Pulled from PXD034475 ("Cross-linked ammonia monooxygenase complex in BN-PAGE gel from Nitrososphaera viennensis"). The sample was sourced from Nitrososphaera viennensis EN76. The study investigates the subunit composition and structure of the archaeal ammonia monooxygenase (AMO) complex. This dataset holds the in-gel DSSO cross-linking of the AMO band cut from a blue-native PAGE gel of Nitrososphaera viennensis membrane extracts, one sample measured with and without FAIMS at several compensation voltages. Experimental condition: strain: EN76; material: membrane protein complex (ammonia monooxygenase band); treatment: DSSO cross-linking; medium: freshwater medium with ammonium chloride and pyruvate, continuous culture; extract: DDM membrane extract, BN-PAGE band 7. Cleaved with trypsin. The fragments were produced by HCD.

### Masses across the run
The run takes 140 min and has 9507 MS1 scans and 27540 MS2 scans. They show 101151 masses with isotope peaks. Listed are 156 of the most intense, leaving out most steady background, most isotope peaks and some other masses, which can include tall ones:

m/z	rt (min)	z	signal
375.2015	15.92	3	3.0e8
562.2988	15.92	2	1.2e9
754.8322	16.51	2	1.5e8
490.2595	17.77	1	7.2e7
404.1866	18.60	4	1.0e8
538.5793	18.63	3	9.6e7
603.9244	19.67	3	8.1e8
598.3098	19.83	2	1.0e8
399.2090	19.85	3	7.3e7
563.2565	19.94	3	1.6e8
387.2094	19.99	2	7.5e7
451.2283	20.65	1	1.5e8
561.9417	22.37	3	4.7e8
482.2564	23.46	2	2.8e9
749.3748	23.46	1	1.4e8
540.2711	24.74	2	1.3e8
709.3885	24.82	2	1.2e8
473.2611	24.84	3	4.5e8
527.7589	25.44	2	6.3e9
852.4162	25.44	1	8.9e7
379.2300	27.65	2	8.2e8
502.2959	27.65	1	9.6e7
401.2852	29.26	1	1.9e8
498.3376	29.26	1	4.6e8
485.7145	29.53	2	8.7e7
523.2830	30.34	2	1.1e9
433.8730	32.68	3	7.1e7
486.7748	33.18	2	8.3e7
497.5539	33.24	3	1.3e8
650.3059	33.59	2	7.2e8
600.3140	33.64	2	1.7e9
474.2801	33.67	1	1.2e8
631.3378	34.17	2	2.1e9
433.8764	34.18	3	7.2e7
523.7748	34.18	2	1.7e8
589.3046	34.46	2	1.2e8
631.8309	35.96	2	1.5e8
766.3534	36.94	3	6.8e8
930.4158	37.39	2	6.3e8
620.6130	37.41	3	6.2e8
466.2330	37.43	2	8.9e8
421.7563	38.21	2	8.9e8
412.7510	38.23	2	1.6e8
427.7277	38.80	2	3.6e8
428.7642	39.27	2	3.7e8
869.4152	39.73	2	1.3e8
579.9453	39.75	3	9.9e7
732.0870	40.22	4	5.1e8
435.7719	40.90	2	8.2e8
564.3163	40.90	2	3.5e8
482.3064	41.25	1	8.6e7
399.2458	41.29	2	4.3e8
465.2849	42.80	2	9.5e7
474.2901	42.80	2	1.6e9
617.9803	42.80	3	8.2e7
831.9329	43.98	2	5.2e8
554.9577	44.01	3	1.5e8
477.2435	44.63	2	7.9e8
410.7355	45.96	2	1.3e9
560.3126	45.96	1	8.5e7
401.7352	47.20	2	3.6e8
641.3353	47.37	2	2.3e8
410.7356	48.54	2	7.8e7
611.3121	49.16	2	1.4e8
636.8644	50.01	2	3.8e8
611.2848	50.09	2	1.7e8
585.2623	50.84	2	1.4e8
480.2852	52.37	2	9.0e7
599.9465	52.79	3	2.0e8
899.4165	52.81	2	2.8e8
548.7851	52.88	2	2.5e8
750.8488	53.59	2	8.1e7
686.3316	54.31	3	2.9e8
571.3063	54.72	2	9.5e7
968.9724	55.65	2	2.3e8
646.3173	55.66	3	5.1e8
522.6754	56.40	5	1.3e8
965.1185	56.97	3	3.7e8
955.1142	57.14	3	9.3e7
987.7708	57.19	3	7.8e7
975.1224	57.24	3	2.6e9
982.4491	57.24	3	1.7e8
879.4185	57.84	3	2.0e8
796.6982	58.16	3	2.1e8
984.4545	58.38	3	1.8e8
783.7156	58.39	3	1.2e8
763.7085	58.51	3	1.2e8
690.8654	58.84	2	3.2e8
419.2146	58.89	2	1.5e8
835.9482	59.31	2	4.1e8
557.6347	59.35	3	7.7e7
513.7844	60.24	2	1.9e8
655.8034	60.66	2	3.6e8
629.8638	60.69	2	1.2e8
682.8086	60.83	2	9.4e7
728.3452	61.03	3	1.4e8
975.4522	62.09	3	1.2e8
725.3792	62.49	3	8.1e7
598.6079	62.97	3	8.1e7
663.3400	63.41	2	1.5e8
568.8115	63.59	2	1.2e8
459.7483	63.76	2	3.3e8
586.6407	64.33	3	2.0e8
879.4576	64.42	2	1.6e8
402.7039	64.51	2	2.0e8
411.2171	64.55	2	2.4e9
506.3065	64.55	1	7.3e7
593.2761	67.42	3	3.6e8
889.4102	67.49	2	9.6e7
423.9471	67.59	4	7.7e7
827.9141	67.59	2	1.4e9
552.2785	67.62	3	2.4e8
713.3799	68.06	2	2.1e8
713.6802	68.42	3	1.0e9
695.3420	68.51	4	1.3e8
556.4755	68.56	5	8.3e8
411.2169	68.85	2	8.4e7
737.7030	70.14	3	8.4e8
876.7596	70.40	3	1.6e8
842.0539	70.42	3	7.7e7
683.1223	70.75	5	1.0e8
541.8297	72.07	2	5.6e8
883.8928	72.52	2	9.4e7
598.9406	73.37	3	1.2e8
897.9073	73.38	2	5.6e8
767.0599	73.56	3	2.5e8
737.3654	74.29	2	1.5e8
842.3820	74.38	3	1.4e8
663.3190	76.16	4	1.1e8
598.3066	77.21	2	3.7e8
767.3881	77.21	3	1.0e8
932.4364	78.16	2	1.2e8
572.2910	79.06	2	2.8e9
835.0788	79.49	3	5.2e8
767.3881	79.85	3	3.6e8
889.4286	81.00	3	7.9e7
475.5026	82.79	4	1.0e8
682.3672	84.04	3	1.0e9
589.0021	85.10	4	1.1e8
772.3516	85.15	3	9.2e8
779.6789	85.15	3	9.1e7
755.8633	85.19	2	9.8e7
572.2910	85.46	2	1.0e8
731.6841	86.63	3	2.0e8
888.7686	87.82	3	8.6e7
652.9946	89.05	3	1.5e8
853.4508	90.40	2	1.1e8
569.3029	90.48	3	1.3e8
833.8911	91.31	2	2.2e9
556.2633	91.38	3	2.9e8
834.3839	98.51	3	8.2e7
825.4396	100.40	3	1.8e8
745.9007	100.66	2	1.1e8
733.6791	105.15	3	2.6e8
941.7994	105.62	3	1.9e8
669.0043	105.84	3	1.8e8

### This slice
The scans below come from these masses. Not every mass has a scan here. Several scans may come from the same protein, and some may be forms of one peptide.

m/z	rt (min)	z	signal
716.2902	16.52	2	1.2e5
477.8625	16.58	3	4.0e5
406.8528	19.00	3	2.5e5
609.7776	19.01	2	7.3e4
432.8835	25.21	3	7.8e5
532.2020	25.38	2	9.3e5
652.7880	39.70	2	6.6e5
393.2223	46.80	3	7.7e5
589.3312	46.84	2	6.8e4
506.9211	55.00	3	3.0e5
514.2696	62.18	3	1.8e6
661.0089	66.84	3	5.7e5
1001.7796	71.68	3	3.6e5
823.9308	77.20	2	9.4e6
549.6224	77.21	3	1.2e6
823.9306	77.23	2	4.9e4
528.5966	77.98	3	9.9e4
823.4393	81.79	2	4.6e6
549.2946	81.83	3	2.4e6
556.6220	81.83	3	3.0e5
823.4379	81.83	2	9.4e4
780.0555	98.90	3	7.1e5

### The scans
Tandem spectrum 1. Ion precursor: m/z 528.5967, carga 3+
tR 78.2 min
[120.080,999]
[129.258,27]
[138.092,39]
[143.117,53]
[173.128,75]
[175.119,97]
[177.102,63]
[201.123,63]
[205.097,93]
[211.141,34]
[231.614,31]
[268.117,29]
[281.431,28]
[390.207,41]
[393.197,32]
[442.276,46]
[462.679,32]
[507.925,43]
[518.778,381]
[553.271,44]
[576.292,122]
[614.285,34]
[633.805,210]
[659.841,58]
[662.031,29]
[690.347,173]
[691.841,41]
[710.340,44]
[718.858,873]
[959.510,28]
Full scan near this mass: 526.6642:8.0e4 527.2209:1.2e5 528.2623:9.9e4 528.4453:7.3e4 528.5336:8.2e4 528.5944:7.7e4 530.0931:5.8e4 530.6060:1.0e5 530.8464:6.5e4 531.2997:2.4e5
Assigned peaks:
120.08	F immonium
718.86	y12 2+
518.78	y8 2+
633.81	y10 2+
690.35	y11 2+
576.29	y9 2+
175.12	y1
205.10	b2
177.10	a2
553.27	y4
710.34	y12-NH3 2+
390.21	y3
393.20	b7-H2O 2+
First choice: FGLDDVRDLYTNR [very high]

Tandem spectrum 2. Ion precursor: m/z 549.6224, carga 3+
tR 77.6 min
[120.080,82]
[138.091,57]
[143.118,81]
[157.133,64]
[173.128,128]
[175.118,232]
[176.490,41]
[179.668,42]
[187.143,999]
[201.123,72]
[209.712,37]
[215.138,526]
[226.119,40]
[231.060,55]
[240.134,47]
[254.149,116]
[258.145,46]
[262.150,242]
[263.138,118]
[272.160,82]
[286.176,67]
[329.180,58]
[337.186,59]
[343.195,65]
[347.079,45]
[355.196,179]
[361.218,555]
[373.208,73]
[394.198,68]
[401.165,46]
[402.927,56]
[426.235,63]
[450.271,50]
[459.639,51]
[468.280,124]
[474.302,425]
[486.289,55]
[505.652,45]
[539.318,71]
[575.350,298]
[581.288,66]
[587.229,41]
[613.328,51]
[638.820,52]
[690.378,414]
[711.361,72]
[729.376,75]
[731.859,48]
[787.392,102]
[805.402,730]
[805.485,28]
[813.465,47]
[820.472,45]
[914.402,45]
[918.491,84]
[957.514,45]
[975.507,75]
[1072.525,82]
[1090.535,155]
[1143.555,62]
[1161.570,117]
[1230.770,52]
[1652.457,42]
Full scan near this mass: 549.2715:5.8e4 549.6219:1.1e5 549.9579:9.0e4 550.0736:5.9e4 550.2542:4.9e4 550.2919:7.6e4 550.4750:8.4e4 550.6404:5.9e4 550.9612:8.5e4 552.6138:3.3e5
Assigned peaks:
187.14	a2
805.40	y7
361.22	y3
215.14	b2
474.30	y4
690.38	y6
575.35	y5
262.15	y2
175.12	y1
355.20	b4-H2O
1090.54	y10
173.13	int(SI-CO)
468.28	b5-H2O
1161.57	y11
254.15	int(LAS-H2O)
787.39	y7-H2O
918.49	y8
272.16	int(LAS)
729.38	b8
975.51	y9
373.21	b4
201.12	int(SI)
711.36	b8-H2O
539.32	b6-H2O
394.20	y7-H2O 2+
286.18	b3
581.29	y11 2+
343.20	int(ASIA)
1143.56	y11-H2O
231.06	int(DD)
486.29	b5
401.17	int(N[Deamidated]GLD)
First choice: TLASIAN[Deamidated]GLDDTLVSR [very high]

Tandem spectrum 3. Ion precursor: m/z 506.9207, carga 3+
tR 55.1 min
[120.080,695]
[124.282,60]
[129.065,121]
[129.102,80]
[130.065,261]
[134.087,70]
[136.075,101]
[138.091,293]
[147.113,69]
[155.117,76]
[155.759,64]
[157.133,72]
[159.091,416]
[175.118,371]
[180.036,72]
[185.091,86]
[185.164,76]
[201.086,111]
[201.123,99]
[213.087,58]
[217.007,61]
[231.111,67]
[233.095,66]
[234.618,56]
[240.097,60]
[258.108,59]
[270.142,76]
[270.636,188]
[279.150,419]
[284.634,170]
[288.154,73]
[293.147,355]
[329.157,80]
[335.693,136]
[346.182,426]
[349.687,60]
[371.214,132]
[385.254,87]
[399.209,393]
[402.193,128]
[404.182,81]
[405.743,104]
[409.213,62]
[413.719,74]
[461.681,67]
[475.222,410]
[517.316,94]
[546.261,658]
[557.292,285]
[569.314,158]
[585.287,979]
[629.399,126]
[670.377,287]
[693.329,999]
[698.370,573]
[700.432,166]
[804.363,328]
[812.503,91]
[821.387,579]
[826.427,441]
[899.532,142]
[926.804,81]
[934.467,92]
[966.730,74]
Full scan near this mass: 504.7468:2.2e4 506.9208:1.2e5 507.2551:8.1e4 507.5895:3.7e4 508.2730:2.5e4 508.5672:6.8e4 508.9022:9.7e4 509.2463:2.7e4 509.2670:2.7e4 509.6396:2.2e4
Assigned peaks:
693.33	y6
585.29	b4
120.08	F immonium
546.26	y5
821.39	y7
698.37	b5
826.43	b6
346.18	y3
159.09	W immonium
475.22	y4
399.21	b3
175.12	y1
293.15	b4 2+
804.36	y7-NH3
670.38	a5
557.29	a4
284.63	b4-NH3 2+
371.21	a3
402.19	y7-H2O 2+
201.09	int(AE)
934.47	y8
329.16	y3-NH3
413.72	b6 2+
240.10	int(AEG-H2O)
349.69	b5 2+
258.11	int(AEG)
First choice: RNQWIQFAEGNR [very high]

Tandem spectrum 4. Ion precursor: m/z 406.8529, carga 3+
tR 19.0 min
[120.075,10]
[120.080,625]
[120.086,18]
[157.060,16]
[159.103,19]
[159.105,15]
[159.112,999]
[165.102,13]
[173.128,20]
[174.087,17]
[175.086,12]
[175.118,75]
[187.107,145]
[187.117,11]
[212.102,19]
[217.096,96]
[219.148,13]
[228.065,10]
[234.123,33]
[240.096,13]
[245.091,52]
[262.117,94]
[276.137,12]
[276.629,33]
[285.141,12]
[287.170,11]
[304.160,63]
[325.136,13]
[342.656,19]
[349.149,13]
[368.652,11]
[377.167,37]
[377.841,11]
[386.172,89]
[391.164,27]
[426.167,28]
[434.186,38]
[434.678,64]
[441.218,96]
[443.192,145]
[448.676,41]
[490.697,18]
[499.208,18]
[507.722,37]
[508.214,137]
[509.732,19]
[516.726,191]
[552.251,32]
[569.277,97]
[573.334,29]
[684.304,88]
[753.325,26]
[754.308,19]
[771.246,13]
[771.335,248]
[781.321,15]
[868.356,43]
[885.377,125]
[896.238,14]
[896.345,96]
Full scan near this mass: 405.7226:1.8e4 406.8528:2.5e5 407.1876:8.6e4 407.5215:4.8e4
Assigned peaks:
159.11	a2
120.08	F immonium
771.34	y6
516.73	y8 2+
443.19	y7 2+
187.11	b2
508.21	y8-NH3 2+
885.38	y7
569.28	y4
441.22	y3
262.12	int(FN)
386.17	y6 2+
684.30	y5
175.12	y1
434.68	y7-NH3 2+
304.16	y2
868.36	y7-NH3
434.19	y7-H2O 2+
377.17	y6-H2O 2+
507.72	y8-H2O 2+
276.63	y4-NH3 2+
234.12	int(FN-CO)
552.25	y4-NH3
753.33	y6-H2O
754.31	y6-NH3
342.66	y5 2+
349.15	int(FNS)
276.14	y4-H2O 2+
285.14	y4 2+
377.84	y9 3+
First choice: SVFNSDQHER [very high]

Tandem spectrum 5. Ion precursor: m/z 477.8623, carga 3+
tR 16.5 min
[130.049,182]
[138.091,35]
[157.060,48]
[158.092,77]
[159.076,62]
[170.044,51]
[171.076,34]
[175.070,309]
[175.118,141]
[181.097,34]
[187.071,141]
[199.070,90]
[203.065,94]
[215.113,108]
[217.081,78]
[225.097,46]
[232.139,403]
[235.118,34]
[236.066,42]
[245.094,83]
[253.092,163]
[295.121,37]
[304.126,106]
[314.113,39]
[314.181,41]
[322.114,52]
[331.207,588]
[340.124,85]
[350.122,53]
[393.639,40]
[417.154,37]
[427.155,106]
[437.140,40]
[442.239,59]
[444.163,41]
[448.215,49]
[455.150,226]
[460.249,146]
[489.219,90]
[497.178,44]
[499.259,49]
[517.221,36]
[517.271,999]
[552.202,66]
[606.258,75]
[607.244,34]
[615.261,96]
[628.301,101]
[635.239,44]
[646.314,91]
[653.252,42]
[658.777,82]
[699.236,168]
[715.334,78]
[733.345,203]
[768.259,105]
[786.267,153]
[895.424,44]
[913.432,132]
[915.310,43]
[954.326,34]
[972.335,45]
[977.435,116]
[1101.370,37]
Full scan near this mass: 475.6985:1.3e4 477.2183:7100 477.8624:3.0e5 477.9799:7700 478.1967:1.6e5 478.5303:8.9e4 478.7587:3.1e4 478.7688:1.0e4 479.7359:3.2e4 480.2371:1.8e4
Assigned peaks:
517.27	y5
331.21	y3
232.14	y2
175.07	a2
455.15	b4
733.35	y7
699.24	b6
253.09	int(DH)
786.27	b7
460.25	y4
175.12	y1
187.07	int(EG)
913.43	y9-CH4SO
977.44	y9
215.11	y2-NH3
427.16	a4
768.26	b7-H2O
628.30	y6-H2O
615.26	y11 2+
203.07	b2
646.31	y6
489.22	y9 2+
199.07	int(SE-H2O)
340.12	int(SDH)
245.09	int(PM[Oxidation])
658.78	y12 2+
217.08	int(SE)
715.33	y7-H2O
158.09	y1-NH3
606.26	y11-H2O 2+
552.20	b5
159.08	int(EG-CO)
442.24	y4-H2O
350.12	b6 2+
322.11	int(SDH-H2O)
499.26	y5-H2O
225.10	int(DH-CO)
972.34	b9
635.24	b6-CH4SO
497.18	int(DHPM[Oxidation])
915.31	b8
314.18	y3-NH3
393.64	b7 2+
437.14	b4-H2O
1101.37	b10
235.12	int(HP)
954.33	b9-H2O
First choice: DSDHPM[Oxidation]SEGEVGR [very high]

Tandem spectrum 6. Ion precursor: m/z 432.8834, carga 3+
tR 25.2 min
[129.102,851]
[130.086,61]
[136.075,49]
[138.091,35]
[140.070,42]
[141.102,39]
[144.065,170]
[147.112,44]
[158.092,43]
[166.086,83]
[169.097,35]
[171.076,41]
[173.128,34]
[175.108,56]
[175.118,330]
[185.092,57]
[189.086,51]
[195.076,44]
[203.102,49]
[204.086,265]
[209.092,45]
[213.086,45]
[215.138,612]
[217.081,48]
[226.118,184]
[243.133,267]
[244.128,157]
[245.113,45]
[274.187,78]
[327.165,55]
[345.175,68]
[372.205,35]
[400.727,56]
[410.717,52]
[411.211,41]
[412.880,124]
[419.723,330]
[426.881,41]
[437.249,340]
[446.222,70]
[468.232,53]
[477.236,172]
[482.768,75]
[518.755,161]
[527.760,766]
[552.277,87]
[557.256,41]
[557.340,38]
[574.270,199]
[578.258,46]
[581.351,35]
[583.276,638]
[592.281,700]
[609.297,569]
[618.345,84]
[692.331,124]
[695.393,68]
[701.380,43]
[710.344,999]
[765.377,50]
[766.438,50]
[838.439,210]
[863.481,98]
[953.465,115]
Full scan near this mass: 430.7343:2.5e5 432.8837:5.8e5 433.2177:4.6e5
Assigned peaks:
710.34	y6
527.76	y9 2+
592.28	y10 2+
583.28	y10-H2O 2+
215.14	a2
609.30	y5
437.25	y3
419.72	y7 2+
175.12	y1
243.13	b2
838.44	y7
477.24	y8 2+
518.76	y9-H2O 2+
244.13	int(DK)
692.33	y6-H2O
953.47	y8
552.28	y4
274.19	y2
446.22	int(TDKT)
345.18	int(TDK)
327.17	int(TDK-H2O)
468.23	y8-H2O 2+
410.72	y7-H2O 2+
189.09	int(TD-CO)
136.08	Y immonium
217.08	int(TD)
158.09	y1-NH3
426.88	parent-H2O 3+
411.21	y7-NH3 2+
First choice: IETDKTGDYVR [very high]

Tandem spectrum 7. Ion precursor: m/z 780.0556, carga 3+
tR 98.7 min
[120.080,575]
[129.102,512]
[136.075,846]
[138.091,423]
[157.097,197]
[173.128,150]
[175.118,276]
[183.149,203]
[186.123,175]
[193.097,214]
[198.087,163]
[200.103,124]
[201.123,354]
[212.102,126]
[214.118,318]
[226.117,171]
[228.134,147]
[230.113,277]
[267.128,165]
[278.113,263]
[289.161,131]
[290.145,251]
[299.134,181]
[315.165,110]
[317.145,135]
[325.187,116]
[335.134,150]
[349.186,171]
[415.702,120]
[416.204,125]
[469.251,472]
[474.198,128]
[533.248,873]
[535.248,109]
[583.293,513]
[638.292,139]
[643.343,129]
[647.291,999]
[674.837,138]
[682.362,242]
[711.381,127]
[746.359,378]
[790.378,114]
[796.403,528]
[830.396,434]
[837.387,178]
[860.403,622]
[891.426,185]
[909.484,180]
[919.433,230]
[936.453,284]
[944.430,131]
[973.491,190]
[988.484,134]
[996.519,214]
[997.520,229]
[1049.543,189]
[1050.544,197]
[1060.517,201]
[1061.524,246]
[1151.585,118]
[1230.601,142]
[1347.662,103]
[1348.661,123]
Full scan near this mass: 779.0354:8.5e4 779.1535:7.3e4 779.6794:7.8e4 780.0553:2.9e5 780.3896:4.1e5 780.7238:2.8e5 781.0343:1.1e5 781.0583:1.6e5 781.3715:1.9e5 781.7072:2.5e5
Assigned peaks:
647.29	y5
533.25	y4
136.08	Y immonium
860.40	y7
120.08	F immonium
796.40	y7-CH4SO
583.29	y5-CH4SO
129.10	a2
469.25	y4-CH4SO
746.36	y6
201.12	int(SL)
214.12	b3
936.45	b9
230.11	int(TQ)
175.12	y1
278.11	int(YN)
1061.52	y9 isotope
682.36	y6-CH4SO
919.43	b9-NH3
997.52	y9-CH4SO isotope
996.52	y9-CH4SO
1060.52	y9
1050.54	b10 isotope
157.10	b2
973.49	y8
1049.54	b10
299.13	int(TQS-H2O)
909.48	y8-CH4SO
837.39	b8
186.12	a3
267.13	y4 2+
173.13	int(SL-CO)
335.13	int(GYN)
228.13	int(QV)
638.29	b6
317.15	int(TQS)
474.20	b5-NH3
212.10	int(NP)
200.10	int(AQ)
1348.66	b13-NH3
315.17	int(SLN)
1347.66	b13-H2O
First choice: GVGYNFAQVLTQSLNVNPNM[Oxidation]R [very high]

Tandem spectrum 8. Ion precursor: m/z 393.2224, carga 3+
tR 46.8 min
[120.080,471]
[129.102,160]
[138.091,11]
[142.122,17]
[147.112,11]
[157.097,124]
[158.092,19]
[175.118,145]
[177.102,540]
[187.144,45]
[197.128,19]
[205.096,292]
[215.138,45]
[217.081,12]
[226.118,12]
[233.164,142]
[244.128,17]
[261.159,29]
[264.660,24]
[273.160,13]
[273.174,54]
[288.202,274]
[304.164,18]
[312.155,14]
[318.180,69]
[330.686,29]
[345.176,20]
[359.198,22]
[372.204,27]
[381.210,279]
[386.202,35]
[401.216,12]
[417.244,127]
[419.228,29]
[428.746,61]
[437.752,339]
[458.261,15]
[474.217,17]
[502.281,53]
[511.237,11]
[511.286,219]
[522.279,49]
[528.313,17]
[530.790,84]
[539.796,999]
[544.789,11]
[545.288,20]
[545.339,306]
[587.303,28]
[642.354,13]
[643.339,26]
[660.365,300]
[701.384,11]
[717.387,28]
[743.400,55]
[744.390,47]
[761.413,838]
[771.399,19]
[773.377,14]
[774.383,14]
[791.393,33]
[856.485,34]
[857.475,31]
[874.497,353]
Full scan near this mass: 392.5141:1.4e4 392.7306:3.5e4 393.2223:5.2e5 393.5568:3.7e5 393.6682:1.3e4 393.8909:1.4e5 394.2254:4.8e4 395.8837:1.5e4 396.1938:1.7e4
Assigned peaks:
539.80	y9 2+
761.41	b7
177.10	int(GF-CO)
120.08	F immonium
874.50	y7
437.75	y7 2+
545.34	y4
660.37	y5
205.10	int(GF)
381.21	b7 2+
288.20	y2
511.29	y8 2+
129.10	a2
175.12	y1
233.16	int(FL-CO)
417.24	b4
157.10	b2
530.79	y9-H2O 2+
318.18	int(GFL)
428.75	y7-H2O 2+
743.40	b7-H2O
273.17	y4 2+
744.39	b7-NH3
187.14	int(LT-CO)
215.14	int(LT)
856.49	y7-H2O
857.48	y7-NH3
261.16	int(FL)
419.23	int(GFLT)
330.69	y5 2+
372.20	b7-H2O 2+
643.34	y5-NH3
264.66	y4-NH3 2+
345.18	int(TDK)
158.09	y1-NH3
197.13	int(LT-H2O)
304.16	b3
474.22	int(TDKE)
528.31	y4-NH3
244.13	int(DK)
458.26	int(LTDK)
642.35	y5-H2O
217.08	int(TD)
First choice: VGFLTDKELR [very high]

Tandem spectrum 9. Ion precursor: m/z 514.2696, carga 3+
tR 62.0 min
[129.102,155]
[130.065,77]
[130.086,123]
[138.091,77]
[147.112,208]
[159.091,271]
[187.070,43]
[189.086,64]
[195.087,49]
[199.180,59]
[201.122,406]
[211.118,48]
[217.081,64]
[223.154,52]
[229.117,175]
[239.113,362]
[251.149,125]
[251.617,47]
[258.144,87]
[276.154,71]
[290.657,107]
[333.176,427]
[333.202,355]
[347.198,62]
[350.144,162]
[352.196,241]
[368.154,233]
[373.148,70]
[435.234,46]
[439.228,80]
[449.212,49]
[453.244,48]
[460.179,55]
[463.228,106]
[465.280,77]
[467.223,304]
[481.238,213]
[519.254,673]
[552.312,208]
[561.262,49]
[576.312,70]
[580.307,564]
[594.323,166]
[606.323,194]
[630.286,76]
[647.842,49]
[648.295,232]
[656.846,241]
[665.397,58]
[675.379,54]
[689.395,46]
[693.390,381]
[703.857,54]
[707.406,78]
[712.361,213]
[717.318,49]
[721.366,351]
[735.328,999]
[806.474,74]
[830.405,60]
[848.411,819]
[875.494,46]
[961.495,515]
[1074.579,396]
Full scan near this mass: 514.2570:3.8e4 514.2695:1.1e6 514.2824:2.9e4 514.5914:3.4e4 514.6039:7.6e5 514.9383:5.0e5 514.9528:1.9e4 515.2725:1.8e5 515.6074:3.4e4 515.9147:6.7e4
Assigned peaks:
735.33	y6
848.41	y7
519.25	y4
580.31	b5
961.50	y8
333.18	y3
201.12	a2
1074.58	y9
693.39	b6
239.11	int(TH)
721.37	y12 2+
467.22	b4
159.09	W immonium
352.20	int(THL)
656.85	y11 2+
368.15	int(ETH)
648.30	y5
481.24	int(ETHL)
712.36	y12-H2O 2+
147.11	y1
552.31	a5
606.32	y10 2+
229.12	b2
350.14	int(ETH-H2O)
129.10	y1-H2O
251.15	int(HL)
130.09	y1-NH3
290.66	b5 2+
258.14	y2-H2O
439.23	a4
465.28	int(THLI)
630.29	y5-H2O
806.47	b7
276.15	y2
373.15	int(EWG)
217.08	int(SE)
189.09	int(SE-CO)
347.20	b6 2+
830.41	y7-H2O
665.40	a6
460.18	int(SEWG)
675.38	b6-H2O
223.15	int(HL-CO)
647.84	y11-H2O 2+
717.32	y6-H2O
449.21	b4-H2O
211.12	int(TH-CO)
251.62	y4-NH3 2+
875.49	b8-H2O
187.07	int(GE)
First choice: VETHLILSEWGEK [very high]

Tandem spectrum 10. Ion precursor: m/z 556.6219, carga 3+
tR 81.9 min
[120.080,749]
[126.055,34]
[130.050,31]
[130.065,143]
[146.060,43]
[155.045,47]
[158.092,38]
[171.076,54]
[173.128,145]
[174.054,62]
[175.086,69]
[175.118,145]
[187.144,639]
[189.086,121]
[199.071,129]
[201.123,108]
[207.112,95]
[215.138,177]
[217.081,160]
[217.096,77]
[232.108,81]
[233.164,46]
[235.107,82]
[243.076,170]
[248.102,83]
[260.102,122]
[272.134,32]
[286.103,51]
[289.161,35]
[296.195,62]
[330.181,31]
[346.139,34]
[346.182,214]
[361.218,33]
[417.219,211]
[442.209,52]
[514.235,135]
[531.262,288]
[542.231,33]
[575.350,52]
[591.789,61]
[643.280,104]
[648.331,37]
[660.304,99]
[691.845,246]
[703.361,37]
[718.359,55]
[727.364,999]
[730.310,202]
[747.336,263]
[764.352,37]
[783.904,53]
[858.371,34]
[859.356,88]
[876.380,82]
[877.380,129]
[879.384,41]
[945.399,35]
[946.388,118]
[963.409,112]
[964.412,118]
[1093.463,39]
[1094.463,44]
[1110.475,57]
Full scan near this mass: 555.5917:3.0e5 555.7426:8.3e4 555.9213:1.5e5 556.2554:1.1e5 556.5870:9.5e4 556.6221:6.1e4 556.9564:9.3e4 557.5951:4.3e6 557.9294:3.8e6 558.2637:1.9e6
Against scan 2, this peptide measures about 21.00 Da heavier. The peaks in common include that scan's b2, y1, y3 and y5. Shifted by that mass, divided by the ion's charge: scan 2's y11 2+ to 591.79.
Assigned peaks:
727.36	y14 2+
187.14	a2
691.85	y13 2+
215.14	b2
175.12	y1
591.79	y11 2+
718.36	y14-H2O 2+
783.90	y15 2+
575.35	y5
158.09	y1-NH3
648.33	y12 2+
361.22	y3
First choice: TLASIANGLDDTLVSR with a sodium ion in place of a proton (+21.982 Da); the site is not settled [high]

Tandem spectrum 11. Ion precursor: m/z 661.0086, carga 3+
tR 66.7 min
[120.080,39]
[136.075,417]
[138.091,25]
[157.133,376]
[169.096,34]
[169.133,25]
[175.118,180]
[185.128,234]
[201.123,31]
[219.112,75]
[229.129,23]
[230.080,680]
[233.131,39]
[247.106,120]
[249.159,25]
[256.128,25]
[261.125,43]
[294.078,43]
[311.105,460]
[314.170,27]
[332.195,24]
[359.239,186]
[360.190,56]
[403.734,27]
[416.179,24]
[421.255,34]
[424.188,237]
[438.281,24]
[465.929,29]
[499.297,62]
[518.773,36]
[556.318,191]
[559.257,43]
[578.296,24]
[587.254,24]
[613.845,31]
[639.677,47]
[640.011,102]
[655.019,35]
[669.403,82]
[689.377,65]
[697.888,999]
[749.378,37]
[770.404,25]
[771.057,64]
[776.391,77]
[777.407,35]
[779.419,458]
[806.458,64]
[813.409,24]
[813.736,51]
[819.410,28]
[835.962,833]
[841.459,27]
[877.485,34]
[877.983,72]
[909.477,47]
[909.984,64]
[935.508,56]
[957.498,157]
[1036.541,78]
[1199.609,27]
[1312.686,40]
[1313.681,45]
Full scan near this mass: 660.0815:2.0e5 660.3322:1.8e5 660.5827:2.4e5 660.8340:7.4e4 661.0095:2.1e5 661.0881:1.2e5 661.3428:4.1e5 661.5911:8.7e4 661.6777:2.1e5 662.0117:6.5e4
Assigned peaks:
697.89	y13 2+
835.96	y15 2+
311.11	b2
779.42	y14 2+
136.08	Y immonium
157.13	int(AL-CO)
424.19	b3
185.13	int(AL)
359.24	y3
175.12	y1
957.50	y9
247.11	b2-CH4SO
640.01	parent-CH4SO 3+ isotope
877.98	y16-CH4SO 2+ isotope
689.38	y13-NH3 2+
909.98	y16 2+ isotope
360.19	b3-CH4SO
639.68	parent-CH4SO 3+
909.48	y16 2+
559.26	a4
261.13	int(M[Oxidation]L)
233.13	int(M[Oxidation]L-CO)
169.10	int(PA)
877.49	y16-CH4SO 2+
201.12	int(VT)
613.85	y11 2+
438.28	int(PALR)
587.25	b4
229.13	y2-NH3
First choice: YM[Oxidation]LYPALRPVTGEDIAR [very high]

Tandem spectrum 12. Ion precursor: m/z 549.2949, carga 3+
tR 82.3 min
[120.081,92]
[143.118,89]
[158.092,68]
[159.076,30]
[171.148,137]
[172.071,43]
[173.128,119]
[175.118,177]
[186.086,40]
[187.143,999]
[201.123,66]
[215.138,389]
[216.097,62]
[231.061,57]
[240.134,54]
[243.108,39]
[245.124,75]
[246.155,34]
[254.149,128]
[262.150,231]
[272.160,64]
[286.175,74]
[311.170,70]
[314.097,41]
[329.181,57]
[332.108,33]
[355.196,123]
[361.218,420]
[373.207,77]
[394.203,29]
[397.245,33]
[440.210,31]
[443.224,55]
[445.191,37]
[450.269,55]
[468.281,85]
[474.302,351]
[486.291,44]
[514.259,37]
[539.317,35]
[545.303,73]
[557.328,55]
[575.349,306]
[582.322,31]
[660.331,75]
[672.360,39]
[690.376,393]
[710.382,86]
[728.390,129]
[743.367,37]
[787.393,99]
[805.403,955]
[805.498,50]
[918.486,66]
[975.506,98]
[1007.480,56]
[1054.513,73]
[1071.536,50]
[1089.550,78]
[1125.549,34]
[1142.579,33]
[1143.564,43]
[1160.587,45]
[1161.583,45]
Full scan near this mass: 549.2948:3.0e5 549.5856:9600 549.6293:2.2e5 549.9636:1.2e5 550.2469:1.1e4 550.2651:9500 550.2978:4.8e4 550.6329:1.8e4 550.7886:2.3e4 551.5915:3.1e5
Against scan 2, the neutral mass is about 0.98 Da lighter. The peaks in common include scan 2's y2, y3, y4, y5, y6, y7, y8 and y9. Moved by the same mass: that scan's b8 to 728.39, y10 to 1089.55, y11 to 1160.59.
Assigned peaks:
187.14	a2
805.40	y7
361.22	y3
690.38	y6
215.14	b2
474.30	y4
575.35	y5
262.15	y2
175.12	y1
728.39	b8
254.15	int(LAS-H2O)
355.20	b4-H2O
173.13	int(SI-CO)
787.39	y7-H2O
975.51	y9
710.38	b8-H2O
468.28	b5-H2O
1089.55	y10
373.21	b4
245.12	y2-NH3
286.18	b3
158.09	y1-NH3
201.12	int(SI)
918.49	y8
272.16	int(LAS)
231.06	int(DD)
557.33	b6
1071.54	b11
1161.58	y11 isotope
1160.59	y11
486.29	b5
1143.56	y11-NH3
172.07	int(NG)
314.10	int(DDT-H2O)
186.09	int(AN)
672.36	y6-H2O
243.11	int(ANG)
445.19	int(LDDT)
539.32	b6-H2O
332.11	int(DDT)
1142.58	y11-H2O
159.08	int(AS)
394.20	y7-H2O 2+
First choice: TLASIANGLDDTLVSR [very high]

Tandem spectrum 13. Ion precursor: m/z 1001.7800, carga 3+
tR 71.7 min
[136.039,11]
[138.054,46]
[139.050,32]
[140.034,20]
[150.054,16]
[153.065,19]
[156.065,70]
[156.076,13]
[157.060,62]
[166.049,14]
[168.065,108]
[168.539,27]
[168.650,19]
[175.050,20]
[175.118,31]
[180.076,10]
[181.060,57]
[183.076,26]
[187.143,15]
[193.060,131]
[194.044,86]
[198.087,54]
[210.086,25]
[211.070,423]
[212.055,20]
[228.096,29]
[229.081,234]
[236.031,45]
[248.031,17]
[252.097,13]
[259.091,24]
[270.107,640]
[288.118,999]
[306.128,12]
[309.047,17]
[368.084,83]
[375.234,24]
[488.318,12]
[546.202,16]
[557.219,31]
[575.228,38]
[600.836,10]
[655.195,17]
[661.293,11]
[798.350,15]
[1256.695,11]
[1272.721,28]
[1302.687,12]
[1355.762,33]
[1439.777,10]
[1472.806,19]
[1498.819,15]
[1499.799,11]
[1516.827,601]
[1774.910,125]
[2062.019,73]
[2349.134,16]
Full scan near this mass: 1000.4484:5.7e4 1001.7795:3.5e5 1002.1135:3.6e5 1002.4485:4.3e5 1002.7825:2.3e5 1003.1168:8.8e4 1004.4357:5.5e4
Assigned peaks: no assignments
First choice: no peptide assigned

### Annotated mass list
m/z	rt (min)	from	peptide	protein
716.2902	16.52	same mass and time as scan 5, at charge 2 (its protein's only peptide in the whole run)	DSDHPM[Oxidation]SEGEVGR	mut (rests on one peptide)
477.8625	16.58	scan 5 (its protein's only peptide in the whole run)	DSDHPM[Oxidation]SEGEVGR	mut (rests on one peptide)
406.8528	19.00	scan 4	SVFNSDQHER	site-specific DNA-methyltransferase (adenine-specific) (A0A060HCM2)
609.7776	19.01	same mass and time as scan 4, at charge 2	SVFNSDQHER	site-specific DNA-methyltransferase (adenine-specific) (A0A060HCM2)
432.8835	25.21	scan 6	IETDKTGDYVR	ubiX
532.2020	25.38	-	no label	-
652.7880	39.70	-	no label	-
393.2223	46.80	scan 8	VGFLTDKELR	rps13p
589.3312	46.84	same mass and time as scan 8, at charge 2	VGFLTDKELR	rps13p
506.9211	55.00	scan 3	RNQWIQFAEGNR	pheS
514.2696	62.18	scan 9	VETHLILSEWGEK	ubiX
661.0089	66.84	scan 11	YM[Oxidation]LYPALRPVTGEDIAR	site-specific DNA-methyltransferase (adenine-specific) (A0A060HCM2)
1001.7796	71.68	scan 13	no label	-
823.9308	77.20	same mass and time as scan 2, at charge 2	TLASIAN[Deamidated]GLDDTLVSR	ubiX
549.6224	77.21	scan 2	TLASIAN[Deamidated]GLDDTLVSR	ubiX
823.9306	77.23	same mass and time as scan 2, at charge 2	TLASIAN[Deamidated]GLDDTLVSR	ubiX
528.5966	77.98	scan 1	FGLDDVRDLYTNR	pheS
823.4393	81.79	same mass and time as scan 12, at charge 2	TLASIANGLDDTLVSR	ubiX
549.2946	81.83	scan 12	TLASIANGLDDTLVSR	ubiX
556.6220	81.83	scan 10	TLASIANGLDDTLVSR, carrying a sodium ion in place of a proton (+21.982 Da) at an undetermined site	ubiX
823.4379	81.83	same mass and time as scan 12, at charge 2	TLASIANGLDDTLVSR	ubiX
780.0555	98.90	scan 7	GVGYNFAQVLTQSLNVNPNM[Oxidation]R	rps13p

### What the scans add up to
- Scans 1 and 3: 2 peptides of phenylalanine--tRNA ligase (pheS, A0A060HBR9). These scans cover residues 117-128 and 473-485 of its 497 residues.
- Scans 2, 6, 9, 10 and 12: 3 peptides of Flavin prenyltransferase UbiX (ubiX, A0A060HHC5). These scans cover residues 47-59, 63-73 and 108-123 of its 211 residues.
- Scans 4 and 11: 2 peptides of site-specific DNA-methyltransferase (adenine-specific) (NVIE_002880, A0A060HCM2). These scans cover residues 169-185 and 642-651 of its 1076 residues.
- Scans 7 and 8: 2 peptides of Small ribosomal subunit protein uS13 (rps13p, A0A060HPB0). These scans cover residues 32-62 of its 211 residues.